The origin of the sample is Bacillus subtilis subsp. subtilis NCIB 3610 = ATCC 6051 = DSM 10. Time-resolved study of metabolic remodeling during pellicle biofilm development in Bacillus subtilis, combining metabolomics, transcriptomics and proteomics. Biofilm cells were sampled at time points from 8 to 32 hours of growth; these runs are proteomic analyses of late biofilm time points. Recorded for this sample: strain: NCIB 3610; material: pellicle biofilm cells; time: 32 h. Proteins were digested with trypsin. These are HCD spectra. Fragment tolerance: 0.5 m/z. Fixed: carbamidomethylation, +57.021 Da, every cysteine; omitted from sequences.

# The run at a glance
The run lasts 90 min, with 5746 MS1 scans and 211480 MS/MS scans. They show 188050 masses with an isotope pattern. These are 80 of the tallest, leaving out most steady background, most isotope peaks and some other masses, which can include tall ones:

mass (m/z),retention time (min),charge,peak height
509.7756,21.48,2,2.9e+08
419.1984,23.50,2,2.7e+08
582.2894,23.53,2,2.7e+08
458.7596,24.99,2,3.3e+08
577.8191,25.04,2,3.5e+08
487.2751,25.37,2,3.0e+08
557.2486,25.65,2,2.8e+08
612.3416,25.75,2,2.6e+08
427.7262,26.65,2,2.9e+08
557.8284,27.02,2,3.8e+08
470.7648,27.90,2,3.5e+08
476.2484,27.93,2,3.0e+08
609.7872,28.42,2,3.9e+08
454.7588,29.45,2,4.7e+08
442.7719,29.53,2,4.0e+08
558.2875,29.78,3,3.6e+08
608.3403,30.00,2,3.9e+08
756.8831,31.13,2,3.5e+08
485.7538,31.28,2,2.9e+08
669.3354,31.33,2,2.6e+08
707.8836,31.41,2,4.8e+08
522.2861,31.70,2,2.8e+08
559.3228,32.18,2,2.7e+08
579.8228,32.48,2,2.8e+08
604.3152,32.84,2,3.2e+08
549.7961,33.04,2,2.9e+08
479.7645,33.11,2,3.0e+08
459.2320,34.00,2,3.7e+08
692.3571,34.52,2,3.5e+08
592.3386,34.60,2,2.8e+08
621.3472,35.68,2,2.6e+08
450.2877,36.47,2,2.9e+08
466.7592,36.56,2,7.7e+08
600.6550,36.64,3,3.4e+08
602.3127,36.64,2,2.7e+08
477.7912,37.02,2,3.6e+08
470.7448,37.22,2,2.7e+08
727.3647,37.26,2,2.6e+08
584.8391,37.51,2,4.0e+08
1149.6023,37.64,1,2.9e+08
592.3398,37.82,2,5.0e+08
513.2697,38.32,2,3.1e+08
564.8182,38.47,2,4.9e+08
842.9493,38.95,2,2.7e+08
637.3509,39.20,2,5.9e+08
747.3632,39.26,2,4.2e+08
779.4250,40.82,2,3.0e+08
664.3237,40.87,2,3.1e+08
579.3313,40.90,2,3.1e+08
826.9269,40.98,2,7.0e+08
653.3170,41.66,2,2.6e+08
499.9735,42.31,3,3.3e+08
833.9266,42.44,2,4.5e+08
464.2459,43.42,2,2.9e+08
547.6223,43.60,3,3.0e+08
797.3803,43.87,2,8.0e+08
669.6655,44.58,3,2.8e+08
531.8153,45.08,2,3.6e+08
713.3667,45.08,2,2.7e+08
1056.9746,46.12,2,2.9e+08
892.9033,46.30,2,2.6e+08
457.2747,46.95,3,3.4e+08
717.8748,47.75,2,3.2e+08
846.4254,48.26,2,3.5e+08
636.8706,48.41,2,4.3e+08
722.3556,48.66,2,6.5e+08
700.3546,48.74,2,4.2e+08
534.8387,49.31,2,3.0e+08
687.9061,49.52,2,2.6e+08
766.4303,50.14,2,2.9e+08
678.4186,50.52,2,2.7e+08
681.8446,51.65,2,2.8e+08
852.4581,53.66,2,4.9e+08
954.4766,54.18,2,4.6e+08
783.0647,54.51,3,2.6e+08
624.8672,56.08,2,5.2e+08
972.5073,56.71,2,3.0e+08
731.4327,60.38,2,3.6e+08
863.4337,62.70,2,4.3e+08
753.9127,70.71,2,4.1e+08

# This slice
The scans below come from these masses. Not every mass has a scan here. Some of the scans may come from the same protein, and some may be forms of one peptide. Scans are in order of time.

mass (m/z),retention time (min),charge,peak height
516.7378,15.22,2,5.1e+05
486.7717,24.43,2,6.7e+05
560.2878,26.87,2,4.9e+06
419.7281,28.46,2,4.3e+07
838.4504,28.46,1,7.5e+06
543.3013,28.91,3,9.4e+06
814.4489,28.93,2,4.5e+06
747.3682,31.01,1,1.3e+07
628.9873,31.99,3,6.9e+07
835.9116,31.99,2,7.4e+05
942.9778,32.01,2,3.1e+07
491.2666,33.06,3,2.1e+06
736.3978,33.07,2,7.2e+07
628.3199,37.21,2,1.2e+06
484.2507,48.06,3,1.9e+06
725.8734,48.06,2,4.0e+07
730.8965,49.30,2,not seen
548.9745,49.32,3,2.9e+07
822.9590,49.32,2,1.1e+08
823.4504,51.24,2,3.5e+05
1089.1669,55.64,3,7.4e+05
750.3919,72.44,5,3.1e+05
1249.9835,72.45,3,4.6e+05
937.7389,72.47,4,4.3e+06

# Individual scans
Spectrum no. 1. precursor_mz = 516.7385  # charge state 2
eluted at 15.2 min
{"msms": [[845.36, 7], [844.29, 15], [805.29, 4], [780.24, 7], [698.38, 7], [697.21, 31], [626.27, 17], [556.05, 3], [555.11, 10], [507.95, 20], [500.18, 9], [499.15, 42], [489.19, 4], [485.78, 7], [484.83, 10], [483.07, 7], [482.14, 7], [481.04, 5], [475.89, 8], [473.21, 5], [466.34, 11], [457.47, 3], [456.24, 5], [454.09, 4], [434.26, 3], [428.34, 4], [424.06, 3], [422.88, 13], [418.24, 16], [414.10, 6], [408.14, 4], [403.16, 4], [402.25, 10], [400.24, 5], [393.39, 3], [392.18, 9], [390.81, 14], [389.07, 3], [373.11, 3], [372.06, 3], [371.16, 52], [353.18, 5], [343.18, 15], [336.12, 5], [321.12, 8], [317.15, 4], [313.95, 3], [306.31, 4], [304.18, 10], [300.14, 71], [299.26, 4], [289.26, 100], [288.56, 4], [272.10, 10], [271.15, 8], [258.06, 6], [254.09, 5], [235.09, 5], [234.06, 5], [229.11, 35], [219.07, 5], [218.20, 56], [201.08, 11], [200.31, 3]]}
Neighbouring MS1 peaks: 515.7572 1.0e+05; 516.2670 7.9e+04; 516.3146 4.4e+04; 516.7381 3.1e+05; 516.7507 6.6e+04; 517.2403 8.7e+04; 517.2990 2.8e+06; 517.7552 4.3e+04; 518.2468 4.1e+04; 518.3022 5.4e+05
Labelled peaks:
697.21 y7
507.95 p-18^2
626.27 y6
844.29 y8
422.88 y8^2
466.34 y9^2
304.18 y3-17
555.11 y5
392.18 y4
321.12 y3
698.38 y7 M+1
845.36 y8 M+1
336.12 b3
234.06 y2
556.05 y5 M+1
389.07 b4-18
Possible peptides: {"TSM(+15.99)AAYASSK": "very strong, 99%"}
From: 2,3-dihydro-2,3-dihydroxybenzoate dehydrogenase (dhbA, P39071)

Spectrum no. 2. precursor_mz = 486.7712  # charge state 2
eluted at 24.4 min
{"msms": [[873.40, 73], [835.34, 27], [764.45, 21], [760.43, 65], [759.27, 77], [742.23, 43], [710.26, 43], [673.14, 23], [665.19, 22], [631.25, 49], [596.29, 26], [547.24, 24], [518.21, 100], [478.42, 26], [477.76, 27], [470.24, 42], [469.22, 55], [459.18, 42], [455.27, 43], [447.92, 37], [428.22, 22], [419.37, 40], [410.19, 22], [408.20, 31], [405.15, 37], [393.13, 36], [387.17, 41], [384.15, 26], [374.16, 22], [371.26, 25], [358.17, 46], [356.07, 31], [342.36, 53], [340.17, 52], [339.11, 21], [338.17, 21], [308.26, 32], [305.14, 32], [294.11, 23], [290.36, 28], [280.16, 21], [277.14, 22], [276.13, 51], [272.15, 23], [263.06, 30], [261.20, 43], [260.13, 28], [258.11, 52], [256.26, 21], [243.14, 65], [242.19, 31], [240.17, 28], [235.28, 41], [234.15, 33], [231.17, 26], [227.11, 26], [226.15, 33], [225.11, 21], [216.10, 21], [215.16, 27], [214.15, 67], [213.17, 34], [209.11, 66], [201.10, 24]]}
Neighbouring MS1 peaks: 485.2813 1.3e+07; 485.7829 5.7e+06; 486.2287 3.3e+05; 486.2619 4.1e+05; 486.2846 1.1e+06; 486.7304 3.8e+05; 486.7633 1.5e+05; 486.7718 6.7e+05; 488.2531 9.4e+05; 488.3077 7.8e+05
Labelled peaks:
518.21 y4
759.27 y6
873.40 y7
214.15 b2
276.13 y2
631.25 y5
455.27 b4
405.15 y3
477.76 p-18^2
Possible peptides: {"VNQILEEK": "very strong, 99%"}
From: Lichenan permease IIC component (licC, P46317)

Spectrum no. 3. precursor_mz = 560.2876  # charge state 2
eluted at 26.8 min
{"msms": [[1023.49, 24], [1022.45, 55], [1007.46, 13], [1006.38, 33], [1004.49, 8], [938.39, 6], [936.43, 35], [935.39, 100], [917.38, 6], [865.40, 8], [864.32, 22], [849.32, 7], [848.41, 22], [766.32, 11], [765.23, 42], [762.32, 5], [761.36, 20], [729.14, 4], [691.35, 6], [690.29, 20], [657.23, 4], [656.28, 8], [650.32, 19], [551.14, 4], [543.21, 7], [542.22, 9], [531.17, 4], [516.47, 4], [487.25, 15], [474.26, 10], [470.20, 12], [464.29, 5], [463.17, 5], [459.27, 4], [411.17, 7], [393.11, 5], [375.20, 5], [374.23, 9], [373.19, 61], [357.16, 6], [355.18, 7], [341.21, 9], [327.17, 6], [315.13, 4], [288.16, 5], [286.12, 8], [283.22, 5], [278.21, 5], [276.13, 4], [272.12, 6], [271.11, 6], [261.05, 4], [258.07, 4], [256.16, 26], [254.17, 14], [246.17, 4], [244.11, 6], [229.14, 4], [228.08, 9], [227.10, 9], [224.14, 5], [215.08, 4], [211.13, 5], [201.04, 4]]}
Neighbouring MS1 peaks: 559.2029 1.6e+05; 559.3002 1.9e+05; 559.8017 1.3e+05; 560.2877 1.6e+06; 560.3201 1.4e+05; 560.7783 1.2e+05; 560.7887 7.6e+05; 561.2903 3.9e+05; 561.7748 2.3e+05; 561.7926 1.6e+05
Labelled peaks:
935.39 y8
373.19 y3
765.23 y6
936.43 y8 M+1
1006.38 y9
256.16 b3
864.32 y7
650.32 y5
487.25 y4
1007.46 y9 M+1
470.20 b5
766.32 y6 M+1
374.23 y3 M+1
865.40 y7 M+1
917.38 y8-18
327.17 a4
258.07 y2-18
276.13 y2
Possible peptides: {"IAAVDYNPEK": "very strong, 99%"}
From: 2,3-dihydro-2,3-dihydroxybenzoate dehydrogenase (dhbA, P39071)

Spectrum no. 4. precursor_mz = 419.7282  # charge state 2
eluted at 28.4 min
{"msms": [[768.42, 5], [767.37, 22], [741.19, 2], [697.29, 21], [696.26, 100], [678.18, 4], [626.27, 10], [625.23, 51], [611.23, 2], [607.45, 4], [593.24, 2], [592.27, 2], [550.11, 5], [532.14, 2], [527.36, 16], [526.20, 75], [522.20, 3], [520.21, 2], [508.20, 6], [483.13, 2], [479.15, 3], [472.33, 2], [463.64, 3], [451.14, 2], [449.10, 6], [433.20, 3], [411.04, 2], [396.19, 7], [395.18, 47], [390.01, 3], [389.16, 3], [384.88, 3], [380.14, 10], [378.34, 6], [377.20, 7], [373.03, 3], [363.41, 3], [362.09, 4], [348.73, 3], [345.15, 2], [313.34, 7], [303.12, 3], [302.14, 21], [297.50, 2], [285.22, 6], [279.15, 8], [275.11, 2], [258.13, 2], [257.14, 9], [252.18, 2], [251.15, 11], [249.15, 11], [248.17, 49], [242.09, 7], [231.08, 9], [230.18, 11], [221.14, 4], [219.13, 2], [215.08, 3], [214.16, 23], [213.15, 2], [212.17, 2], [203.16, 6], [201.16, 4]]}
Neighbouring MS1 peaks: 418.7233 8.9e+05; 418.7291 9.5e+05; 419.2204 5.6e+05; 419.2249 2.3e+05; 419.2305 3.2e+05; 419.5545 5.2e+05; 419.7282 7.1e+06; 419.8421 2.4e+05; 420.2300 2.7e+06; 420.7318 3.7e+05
Labelled peaks:
696.26 y6
526.20 y4
625.23 y5
248.17 y2
395.18 y3
214.16 b3
767.37 y7
697.29 y6 M+1
527.36 y4 M+1
230.18 y2-18
626.27 y5 M+1
377.20 y3-18
396.19 y3 M+1
508.20 y4-18
768.42 y7 M+1
Possible peptides: {"AAAVMFTK": "very strong, 99%"}
From: 2,3-dihydro-2,3-dihydroxybenzoate dehydrogenase (dhbA, P39071)

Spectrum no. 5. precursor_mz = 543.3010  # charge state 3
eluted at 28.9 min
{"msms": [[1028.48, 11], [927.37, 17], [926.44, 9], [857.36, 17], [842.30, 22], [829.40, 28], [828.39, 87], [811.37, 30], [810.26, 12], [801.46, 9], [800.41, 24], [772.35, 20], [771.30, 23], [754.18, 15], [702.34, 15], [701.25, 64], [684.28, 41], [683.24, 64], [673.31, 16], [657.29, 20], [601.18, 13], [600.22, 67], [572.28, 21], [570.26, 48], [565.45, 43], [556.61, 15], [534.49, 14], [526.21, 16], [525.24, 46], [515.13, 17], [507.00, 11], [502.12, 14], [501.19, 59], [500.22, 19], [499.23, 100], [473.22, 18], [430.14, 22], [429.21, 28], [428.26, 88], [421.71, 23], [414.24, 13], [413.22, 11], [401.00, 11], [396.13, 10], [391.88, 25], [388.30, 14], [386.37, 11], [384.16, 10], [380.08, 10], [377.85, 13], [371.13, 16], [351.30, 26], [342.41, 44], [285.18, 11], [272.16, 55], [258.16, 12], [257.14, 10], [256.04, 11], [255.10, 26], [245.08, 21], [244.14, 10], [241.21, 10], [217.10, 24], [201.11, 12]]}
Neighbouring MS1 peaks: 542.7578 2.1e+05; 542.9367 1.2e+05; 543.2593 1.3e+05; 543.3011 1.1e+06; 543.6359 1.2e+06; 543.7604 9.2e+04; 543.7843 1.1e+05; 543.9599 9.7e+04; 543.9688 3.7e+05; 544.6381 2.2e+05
Labelled peaks:
499.23 y5
428.26 y4
828.39 y9
600.22 b6
701.25 b7
501.19 b5
272.16 y2
570.26 y6
565.45 b12^2
684.28 y7
811.37 y9-17
829.40 y9 M+1
351.30 b7^2
255.10 y2-17
800.41 b8
771.30 y8
572.28 a6
500.22 y5 M+1
473.22 a5 or b10^2
927.37 y10
857.36 b9
673.31 a7
371.13 y3
702.34 b7 M+1
502.12 b5 M+1
601.18 b6 M+1
1028.48 y11
386.37 y8^2
244.14 b2
801.46 b8 M+1
926.44 b10-18
Possible peptides: {"RSGSIVTVGSNAAGVPR": "very strong, 99%"}
From: 2,3-dihydro-2,3-dihydroxybenzoate dehydrogenase (dhbA, P39071)

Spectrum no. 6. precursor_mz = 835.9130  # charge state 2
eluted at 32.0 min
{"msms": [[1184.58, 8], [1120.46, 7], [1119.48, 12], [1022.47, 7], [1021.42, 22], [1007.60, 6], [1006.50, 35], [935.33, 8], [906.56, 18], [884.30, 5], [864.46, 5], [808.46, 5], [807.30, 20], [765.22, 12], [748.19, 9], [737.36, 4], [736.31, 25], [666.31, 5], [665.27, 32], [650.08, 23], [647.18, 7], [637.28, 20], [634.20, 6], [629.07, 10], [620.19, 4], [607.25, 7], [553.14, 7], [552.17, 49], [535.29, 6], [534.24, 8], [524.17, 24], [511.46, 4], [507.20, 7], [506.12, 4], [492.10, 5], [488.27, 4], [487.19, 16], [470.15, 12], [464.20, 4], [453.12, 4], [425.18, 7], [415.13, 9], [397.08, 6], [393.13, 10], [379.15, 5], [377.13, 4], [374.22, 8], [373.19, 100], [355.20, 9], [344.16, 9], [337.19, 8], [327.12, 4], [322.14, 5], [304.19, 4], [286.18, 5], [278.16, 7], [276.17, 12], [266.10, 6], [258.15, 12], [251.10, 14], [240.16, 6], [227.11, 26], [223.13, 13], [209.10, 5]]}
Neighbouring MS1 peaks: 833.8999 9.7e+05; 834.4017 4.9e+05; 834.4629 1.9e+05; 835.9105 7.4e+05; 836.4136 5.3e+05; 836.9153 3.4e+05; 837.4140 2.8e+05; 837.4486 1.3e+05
Relative to scan 3, this peptide measures about 551.25 Da heavier. Recurring here: scan 3's y2, y3, y4, y6, y7, y8 and y9. Shifted by that mass: that scan's b3 to 807.30 (b9 here), b5 to 1021.42 (b11 here).
Labelled peaks:
373.19 y3
552.17 b6
1006.50 y9
665.27 b7
736.31 b8
524.17 a6
650.08 y5 or b13^2
1021.42 b11
637.28 a7
807.30 b9
906.56 b10
487.19 y4
1119.48 y10
276.17 y2
258.15 y2-18
765.22 y6
470.15 y4-17
629.07 y11^2
344.16 b4
415.13 b5
355.20 y3-18
1184.58 b12
534.24 b6-18
374.22 y3 M+1
935.33 y8
1022.47 b11 M+1
1120.46 y10 M+1
647.18 b7-18
553.14 b6 M+1
397.08 b5-18
1007.60 y9 M+1
864.46 y7
666.31 b7 M+1
808.46 b9 M+1
737.36 b8 M+1
488.27 y4 M+1
327.12 b4-17
Possible peptides: {"ASQGAHIAAVDYNPEK": "very strong, 99%"}
From: 2,3-dihydro-2,3-dihydroxybenzoate dehydrogenase (dhbA, P39071)

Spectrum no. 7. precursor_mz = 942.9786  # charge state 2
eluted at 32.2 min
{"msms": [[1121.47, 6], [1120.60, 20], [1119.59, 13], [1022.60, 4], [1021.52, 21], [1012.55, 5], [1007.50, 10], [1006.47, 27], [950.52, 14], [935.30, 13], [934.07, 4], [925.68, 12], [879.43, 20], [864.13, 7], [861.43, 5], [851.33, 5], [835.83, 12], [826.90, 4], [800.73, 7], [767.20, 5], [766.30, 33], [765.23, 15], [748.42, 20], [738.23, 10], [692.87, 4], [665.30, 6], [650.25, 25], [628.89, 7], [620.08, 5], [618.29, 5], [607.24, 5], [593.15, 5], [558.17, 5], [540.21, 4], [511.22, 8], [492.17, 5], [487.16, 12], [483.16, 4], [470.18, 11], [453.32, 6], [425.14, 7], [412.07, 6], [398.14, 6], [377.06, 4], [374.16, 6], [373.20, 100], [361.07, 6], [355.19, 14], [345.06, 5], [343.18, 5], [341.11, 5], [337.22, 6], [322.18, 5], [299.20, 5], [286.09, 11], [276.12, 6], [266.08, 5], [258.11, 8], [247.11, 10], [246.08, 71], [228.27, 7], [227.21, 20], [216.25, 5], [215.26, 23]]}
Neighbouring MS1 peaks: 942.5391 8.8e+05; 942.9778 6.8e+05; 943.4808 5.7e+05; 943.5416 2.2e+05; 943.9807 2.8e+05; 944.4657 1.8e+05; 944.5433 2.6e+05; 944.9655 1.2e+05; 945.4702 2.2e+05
Against scan 6, this peptide measures about 214.13 Da heavier. The two peak together, so the shorter may have broken off the longer in the ion source. Recurring here: scan 6's y2, y4, y6, y8, y9, y10 and y11^2. Shifted by that mass: that scan's b4 to 558.17 (b6 here), b6 to 766.30 (b8 here), b7 to 879.43 (b9 here), b8 to 950.52 (b10 here), b9 to 1021.52 (b11 here).
Labelled peaks:
373.20 y3 or b4
766.30 b8
1006.47 y9
650.25 y5
215.26 b2
1021.52 b11
879.43 b9
1120.60 b12
765.23 y6
355.19 b4-18 or y3-18
950.52 b10
935.30 y8
1119.59 y10
835.83 y16^2
487.16 y4
470.18 y4-17
286.09 b3
1007.50 y9 M+1
511.22 b11^2
628.89 y11^2
276.12 y2
1121.47 b12 M+1
861.43 b9-18
767.20 b8 M+1
558.17 b6
483.16 b5-18
692.87 y13^2
540.21 b6-18
934.07 p-18^2
1022.60 b11 M+1
Possible peptides: {"TLASQGAHIAAVDYNPEK": "very strong, 99%"}
From: 2,3-dihydro-2,3-dihydroxybenzoate dehydrogenase (dhbA, P39071)

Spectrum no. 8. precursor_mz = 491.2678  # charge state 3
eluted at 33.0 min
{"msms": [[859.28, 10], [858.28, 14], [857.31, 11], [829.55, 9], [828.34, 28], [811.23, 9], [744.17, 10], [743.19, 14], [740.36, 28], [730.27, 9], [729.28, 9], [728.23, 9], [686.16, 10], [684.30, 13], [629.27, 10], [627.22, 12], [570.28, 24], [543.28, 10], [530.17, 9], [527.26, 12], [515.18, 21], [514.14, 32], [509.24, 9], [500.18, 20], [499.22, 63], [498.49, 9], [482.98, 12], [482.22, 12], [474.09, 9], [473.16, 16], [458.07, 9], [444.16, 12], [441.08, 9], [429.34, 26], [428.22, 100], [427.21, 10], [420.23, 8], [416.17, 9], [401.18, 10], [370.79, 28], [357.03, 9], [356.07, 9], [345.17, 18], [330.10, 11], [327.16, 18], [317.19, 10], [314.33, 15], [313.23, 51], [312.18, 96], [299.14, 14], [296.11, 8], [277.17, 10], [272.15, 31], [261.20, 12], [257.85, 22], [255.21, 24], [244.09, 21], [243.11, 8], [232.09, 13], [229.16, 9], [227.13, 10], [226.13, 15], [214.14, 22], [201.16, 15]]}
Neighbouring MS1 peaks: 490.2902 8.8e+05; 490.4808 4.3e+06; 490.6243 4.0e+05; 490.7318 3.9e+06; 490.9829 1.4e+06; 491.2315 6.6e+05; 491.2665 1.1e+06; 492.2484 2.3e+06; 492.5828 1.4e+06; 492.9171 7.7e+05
Relative to scan 5, this peptide measures about 156.10 Da lighter. Recurring here: that scan's y2, y4, y5, y6, y7 and y9. Moved by the same mass: scan 5's b5 to 345.17 (b4 here), b6 to 444.16 (b5 here).
Labelled peaks:
428.22 y4
499.22 y5
272.15 y2
828.34 y9
429.34 y4 M+1
570.28 y6
500.18 y5 M+1
327.16 b4-18
345.17 b4
684.30 y7
232.09 b3
527.26 b6-18
444.16 b5
482.22 y5-17
Possible peptides: {"SGSIVTVGSNAAGVPR": "very strong, 99%"}
From: 2,3-dihydro-2,3-dihydroxybenzoate dehydrogenase (dhbA, P39071)

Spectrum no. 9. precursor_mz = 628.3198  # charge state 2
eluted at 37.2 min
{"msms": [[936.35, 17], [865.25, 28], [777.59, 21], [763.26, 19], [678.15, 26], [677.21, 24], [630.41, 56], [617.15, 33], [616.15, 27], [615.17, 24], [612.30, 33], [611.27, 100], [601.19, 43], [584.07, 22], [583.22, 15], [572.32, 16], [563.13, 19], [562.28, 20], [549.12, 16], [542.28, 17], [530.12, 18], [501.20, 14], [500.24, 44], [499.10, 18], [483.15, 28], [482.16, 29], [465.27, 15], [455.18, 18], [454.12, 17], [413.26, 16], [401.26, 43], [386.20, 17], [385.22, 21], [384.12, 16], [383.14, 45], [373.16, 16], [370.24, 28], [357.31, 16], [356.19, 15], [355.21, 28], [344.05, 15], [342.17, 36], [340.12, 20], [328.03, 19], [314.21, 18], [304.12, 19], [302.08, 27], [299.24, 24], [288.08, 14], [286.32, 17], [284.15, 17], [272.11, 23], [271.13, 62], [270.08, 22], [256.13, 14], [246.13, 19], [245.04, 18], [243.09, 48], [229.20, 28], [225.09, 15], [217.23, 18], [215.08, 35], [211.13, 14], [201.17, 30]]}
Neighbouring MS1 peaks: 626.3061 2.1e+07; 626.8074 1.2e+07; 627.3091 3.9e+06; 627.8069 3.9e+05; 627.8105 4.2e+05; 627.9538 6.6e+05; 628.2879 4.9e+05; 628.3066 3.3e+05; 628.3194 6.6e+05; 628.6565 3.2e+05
Labelled peaks: no ion series assigned
Possible peptides: no reliable match

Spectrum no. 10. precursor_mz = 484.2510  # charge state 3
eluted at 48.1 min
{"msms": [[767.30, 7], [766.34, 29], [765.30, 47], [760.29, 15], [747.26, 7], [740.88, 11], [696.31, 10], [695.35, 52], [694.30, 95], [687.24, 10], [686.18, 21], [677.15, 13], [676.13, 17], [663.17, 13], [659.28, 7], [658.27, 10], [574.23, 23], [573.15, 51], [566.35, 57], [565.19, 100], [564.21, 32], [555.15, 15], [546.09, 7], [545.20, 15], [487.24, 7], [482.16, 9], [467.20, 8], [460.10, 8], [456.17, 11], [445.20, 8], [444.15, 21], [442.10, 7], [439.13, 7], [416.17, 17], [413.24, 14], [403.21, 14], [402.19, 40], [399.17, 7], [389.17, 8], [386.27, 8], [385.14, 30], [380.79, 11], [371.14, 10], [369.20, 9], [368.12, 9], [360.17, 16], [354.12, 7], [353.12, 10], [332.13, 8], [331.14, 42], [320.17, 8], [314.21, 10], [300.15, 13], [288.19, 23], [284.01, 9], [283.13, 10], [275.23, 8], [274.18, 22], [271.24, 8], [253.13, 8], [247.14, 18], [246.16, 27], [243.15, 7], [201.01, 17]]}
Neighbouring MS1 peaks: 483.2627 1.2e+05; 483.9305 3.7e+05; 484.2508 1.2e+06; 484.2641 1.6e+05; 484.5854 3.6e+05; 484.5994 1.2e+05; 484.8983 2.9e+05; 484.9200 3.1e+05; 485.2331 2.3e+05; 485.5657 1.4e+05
Labelled peaks:
565.19 y4
694.30 y5
695.35 y5 M+1
573.15 b5
765.30 y6
331.14 b3
402.19 y3
766.34 y6 M+1
246.16 a2
288.19 y2
574.23 b5 M+1
274.18 b2
686.18 b6
444.15 b4
555.15 b5-18
403.21 y3 M+1
687.24 b6 M+1
445.20 b4 M+1
Possible peptides: {"CLGLELAEYNIR": "very strong, 99%"}
From: 2,3-dihydro-2,3-dihydroxybenzoate dehydrogenase (dhbA, P39071)

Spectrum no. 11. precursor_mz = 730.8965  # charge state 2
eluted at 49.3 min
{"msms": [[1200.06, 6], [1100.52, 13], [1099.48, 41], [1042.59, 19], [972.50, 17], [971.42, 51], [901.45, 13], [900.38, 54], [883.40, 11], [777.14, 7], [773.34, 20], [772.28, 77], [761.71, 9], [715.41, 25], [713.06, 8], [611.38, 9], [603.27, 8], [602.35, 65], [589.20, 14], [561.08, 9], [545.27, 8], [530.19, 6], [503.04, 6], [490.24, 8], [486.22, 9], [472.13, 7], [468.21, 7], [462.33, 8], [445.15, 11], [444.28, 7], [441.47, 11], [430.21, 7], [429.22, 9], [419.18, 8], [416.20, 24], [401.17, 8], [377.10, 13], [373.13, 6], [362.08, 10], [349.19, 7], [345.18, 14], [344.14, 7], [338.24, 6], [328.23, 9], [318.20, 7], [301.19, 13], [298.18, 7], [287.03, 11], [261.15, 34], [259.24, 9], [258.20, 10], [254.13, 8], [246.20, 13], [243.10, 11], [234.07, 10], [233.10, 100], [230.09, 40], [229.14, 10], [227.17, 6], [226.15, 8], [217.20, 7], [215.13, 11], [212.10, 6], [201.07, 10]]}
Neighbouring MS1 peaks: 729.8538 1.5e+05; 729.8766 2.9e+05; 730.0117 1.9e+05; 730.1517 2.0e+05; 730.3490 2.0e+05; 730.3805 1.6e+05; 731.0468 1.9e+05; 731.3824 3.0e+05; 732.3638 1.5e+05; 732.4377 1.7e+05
Labelled peaks:
233.10 a2
772.28 y8
602.35 y6
900.38 y9
971.42 y10
1099.48 y12
261.15 b2
715.41 y7
416.20 y4
773.34 y8 M+1
1042.59 y11
972.50 y10 M+1
345.18 y3
901.45 y9 M+1
246.20 y2
1100.52 y12 M+1
243.10 b2-18
883.40 y9-17
362.08 b3
229.14 y2-17
561.08 b6
486.22 y10^2
328.23 y3-17
490.24 b5
603.27 y6 M+1
419.18 b4
545.27 y5
462.33 a5
401.17 b4-18
472.13 b5-18
344.14 b3-18
349.19 y7-18^2
Possible peptides: {"FITGAAQGIGEAVAR": "very strong, 99%"}
From: 2,3-dihydro-2,3-dihydroxybenzoate dehydrogenase (dhbA, P39071)

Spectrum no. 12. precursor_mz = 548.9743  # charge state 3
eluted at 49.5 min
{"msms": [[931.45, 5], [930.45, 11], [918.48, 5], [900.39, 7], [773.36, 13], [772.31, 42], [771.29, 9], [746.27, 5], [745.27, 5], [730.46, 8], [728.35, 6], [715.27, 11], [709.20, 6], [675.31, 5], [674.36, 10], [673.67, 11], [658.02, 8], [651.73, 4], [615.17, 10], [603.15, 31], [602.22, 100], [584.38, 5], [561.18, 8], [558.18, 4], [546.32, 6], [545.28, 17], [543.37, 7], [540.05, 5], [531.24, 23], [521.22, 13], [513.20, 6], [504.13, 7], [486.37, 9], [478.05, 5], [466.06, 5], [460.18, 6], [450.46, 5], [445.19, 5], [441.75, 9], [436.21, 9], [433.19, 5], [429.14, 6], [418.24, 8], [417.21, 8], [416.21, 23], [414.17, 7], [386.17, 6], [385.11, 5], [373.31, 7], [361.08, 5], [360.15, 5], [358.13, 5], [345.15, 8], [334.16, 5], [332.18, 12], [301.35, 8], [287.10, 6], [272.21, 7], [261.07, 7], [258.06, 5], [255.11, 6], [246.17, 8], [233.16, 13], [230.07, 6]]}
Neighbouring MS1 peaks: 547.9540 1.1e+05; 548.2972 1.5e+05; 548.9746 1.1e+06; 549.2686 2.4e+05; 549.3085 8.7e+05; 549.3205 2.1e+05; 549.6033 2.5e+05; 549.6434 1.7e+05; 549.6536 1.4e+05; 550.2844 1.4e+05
Compared with scan 11, this peptide measures about 184.12 Da heavier. Shared peaks include that scan's y3, y4, y5, y6, y7, y8, y9 and y10^2. Shifted by that mass: that scan's b2 to 445.19 (b4 here), b5 to 674.36 (b7 here), b6 to 745.27 (b8 here).
Labelled peaks:
602.22 y6
772.31 y8
603.15 y6 M+1
416.21 y4
545.28 y5
773.36 y8 M+1
332.18 b3
715.27 y7
930.45 b10
674.36 b7
615.17 b13^2
441.75 y9-18^2
486.37 y10^2
246.17 y2
417.21 y4 M+1
345.15 y3
900.39 y9
675.31 b7 M+1
931.45 b10 M+1
445.19 b4
745.27 b8
Possible peptides: {"IAFITGAAQGIGEAVAR": "very strong, 99%"}
From: 2,3-dihydro-2,3-dihydroxybenzoate dehydrogenase (dhbA, P39071)

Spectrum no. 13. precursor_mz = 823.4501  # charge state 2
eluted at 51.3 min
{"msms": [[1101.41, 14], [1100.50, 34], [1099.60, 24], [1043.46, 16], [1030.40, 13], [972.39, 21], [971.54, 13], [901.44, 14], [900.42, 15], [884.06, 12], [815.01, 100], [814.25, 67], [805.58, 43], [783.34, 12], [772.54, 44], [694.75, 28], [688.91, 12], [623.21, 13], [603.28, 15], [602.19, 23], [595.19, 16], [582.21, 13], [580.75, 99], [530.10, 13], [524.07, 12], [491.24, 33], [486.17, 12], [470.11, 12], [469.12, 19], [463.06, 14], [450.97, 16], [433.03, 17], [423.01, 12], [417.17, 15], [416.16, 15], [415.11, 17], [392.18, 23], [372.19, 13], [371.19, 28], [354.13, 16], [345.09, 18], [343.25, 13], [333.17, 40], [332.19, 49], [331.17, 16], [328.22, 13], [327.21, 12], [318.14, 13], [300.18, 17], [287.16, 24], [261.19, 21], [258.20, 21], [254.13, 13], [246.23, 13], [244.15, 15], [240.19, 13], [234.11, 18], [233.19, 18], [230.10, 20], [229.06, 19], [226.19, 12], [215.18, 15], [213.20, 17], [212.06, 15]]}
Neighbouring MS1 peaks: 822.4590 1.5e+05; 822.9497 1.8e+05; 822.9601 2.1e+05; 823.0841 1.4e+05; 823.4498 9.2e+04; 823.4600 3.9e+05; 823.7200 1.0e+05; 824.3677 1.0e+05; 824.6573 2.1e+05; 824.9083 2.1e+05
Compared with scan 12, the neutral mass is about 0.98 Da heavier. Recurring here: that scan's b3, y2, y3, y6 and y8.
Labelled peaks:
814.25 p-18^2
332.19 b3
772.54 y8
1100.50 y12
602.19 y6
972.39 y10
229.06 y2-17
345.09 y3
1043.46 y11
417.17 a4
246.23 y2
327.21 y3-18
Possible peptides: {"IAFITGAAQ(+0.98)GIGEAVAR": "strong, 95%"}
From: 2,3-dihydro-2,3-dihydroxybenzoate dehydrogenase (dhbA, P39071)

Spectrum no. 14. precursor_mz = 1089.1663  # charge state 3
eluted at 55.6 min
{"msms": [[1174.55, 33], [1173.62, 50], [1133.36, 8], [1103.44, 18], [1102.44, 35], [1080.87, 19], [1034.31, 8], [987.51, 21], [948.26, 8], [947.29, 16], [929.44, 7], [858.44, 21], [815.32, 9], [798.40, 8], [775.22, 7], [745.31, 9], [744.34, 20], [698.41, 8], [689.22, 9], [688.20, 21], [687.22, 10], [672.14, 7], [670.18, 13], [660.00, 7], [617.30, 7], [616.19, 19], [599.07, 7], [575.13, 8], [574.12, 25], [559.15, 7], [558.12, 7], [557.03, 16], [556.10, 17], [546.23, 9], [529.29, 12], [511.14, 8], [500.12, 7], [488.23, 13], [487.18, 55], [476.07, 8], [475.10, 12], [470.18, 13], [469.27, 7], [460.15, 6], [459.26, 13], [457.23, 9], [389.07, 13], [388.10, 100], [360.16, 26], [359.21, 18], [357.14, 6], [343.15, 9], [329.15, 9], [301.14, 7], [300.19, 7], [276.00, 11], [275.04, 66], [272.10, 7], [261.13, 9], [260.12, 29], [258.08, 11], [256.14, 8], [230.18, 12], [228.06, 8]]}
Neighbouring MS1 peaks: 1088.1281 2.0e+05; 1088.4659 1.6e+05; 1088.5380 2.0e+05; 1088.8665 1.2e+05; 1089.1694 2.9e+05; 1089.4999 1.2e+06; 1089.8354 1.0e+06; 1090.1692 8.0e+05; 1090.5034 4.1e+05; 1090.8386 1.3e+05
Labelled peaks:
388.10 b3
275.04 b2
487.18 b4 or y4
1173.62 y11
1102.44 y10
1174.55 y11 M+1
260.12 y2
360.16 a3
574.12 b5
987.51 y9
858.44 y8
744.34 y7
616.19 y5
359.21 y3
1103.44 y10 M+1
556.10 b5-18
389.07 b3 M+1
470.18 b4-17 or y4-17
258.08 b2-17
687.22 y6
815.32 b8
745.31 y7 M+1
546.23 a5
575.13 b5 M+1
617.30 y5 M+1
Possible peptides: {"CNIVSPGSTETDMQWSLWADENGAEQVIK": "very strong, 98%"}
From: 2,3-dihydro-2,3-dihydroxybenzoate dehydrogenase (dhbA, P39071)

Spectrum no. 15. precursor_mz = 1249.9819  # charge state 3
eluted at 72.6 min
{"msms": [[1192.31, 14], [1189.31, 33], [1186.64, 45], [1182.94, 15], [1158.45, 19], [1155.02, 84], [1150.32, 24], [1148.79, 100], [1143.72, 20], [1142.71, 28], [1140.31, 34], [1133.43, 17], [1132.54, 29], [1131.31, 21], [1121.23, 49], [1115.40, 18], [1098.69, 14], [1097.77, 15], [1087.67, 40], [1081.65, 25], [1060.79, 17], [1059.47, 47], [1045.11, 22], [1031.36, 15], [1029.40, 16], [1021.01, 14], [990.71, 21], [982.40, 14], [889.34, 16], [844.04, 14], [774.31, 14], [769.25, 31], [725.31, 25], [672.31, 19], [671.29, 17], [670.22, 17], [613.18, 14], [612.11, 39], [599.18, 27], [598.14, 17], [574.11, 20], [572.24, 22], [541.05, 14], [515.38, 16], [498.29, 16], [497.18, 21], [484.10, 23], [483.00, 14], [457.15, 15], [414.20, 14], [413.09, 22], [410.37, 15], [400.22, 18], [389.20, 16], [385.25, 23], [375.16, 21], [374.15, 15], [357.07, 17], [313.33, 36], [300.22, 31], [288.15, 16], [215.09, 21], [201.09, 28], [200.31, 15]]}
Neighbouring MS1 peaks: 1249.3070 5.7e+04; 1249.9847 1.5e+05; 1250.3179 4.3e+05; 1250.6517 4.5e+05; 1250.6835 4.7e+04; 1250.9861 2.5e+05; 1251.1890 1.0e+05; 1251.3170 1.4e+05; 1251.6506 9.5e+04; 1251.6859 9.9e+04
Labelled peaks:
612.11 b6
313.33 b3
769.25 b23^3
1081.65 b11
725.31 b7
497.18 b5
574.11 y7
1158.45 y12-17
671.29 b13^2 or y8-18
288.15 y3
389.20 y4
410.37 b4
613.18 b6 M+1
982.40 b10
Possible peptides: {"LAKPSDIADAVLFLVSGQAGHITMHNLCVDGGATLGV": "strong, 90%"}
From: 2,3-dihydro-2,3-dihydroxybenzoate dehydrogenase (dhbA, P39071)

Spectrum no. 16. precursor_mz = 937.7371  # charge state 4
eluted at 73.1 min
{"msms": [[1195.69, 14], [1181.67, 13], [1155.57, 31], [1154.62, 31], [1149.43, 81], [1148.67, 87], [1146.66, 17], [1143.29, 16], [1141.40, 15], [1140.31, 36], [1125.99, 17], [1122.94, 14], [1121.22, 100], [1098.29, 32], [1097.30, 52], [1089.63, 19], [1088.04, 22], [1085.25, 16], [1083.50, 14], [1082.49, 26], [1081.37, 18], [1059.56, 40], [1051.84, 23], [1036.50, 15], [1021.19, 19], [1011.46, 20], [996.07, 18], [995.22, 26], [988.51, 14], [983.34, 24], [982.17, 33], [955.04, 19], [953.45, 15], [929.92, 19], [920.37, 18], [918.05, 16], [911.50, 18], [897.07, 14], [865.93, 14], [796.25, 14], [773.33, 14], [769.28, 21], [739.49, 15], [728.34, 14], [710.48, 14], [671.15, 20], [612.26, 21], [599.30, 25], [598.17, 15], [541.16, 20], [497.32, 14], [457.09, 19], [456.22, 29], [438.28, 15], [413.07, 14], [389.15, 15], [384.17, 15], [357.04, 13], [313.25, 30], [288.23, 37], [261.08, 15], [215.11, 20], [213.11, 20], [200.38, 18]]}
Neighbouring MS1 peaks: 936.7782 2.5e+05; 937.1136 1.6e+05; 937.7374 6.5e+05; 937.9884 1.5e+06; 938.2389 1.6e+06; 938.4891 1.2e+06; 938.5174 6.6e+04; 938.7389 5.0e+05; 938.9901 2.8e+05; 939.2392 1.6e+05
The same neutral mass as scan 15, in a different charge state and at about the same time. Recurring here: that scan's b3, b5, b6, y3 and y4.
Labelled peaks:
288.23 y3
1154.62 b34^3
313.25 b3
456.22 b9^2
612.26 b6
911.50 b9
389.15 y4
497.32 b5
796.25 b8
Possible peptides: {"LAKPSDIADAVLFLVSGQAGHITMHNLCVDGGATLGV": "strong, 90%"}
From: 2,3-dihydro-2,3-dihydroxybenzoate dehydrogenase (dhbA, P39071)

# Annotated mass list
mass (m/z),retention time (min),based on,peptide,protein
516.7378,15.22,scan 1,TSM(+15.99)AAYASSK,dhbA
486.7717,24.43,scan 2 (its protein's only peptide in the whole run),VNQILEEK,licC (rests on one peptide)
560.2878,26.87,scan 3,IAAVDYNPEK,dhbA
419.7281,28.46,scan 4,AAAVMFTK,dhbA
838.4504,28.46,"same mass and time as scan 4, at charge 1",AAAVMFTK,dhbA
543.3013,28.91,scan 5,RSGSIVTVGSNAAGVPR,dhbA
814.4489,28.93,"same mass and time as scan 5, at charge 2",RSGSIVTVGSNAAGVPR,dhbA
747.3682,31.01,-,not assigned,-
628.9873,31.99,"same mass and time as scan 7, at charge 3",TLASQGAHIAAVDYNPEK,dhbA
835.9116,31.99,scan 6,ASQGAHIAAVDYNPEK,dhbA
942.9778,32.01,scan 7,TLASQGAHIAAVDYNPEK,dhbA
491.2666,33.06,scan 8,SGSIVTVGSNAAGVPR,dhbA
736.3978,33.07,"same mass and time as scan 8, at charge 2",SGSIVTVGSNAAGVPR,dhbA
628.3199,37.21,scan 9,not assigned,-
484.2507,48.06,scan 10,CLGLELAEYNIR,dhbA
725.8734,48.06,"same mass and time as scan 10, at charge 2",CLGLELAEYNIR,dhbA
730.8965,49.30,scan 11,FITGAAQGIGEAVAR,dhbA
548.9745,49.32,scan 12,IAFITGAAQGIGEAVAR,dhbA
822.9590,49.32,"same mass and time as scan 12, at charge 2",IAFITGAAQGIGEAVAR,dhbA
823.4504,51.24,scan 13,IAFITGAAQ(+0.98)GIGEAVAR,dhbA
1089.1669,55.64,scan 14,CNIVSPGSTETDMQWSLWADENGAEQVIK,dhbA
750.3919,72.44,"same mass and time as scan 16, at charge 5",LAKPSDIADAVLFLVSGQAGHITMHNLCVDGGATLGV,dhbA
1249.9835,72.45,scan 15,LAKPSDIADAVLFLVSGQAGHITMHNLCVDGGATLGV,dhbA
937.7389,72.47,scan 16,LAKPSDIADAVLFLVSGQAGHITMHNLCVDGGATLGV,dhbA

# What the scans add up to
- Scans 1, 3, 4, 5, 6, 7, 8, 10, 11, 12, 13, 14, 15 and 16: 12 peptides of 2,3-dihydro-2,3-dihydroxybenzoate dehydrogenase (dhbA, P39071). These scans cover residues 10-44, 135-210 and 225-261 of its 261 residues.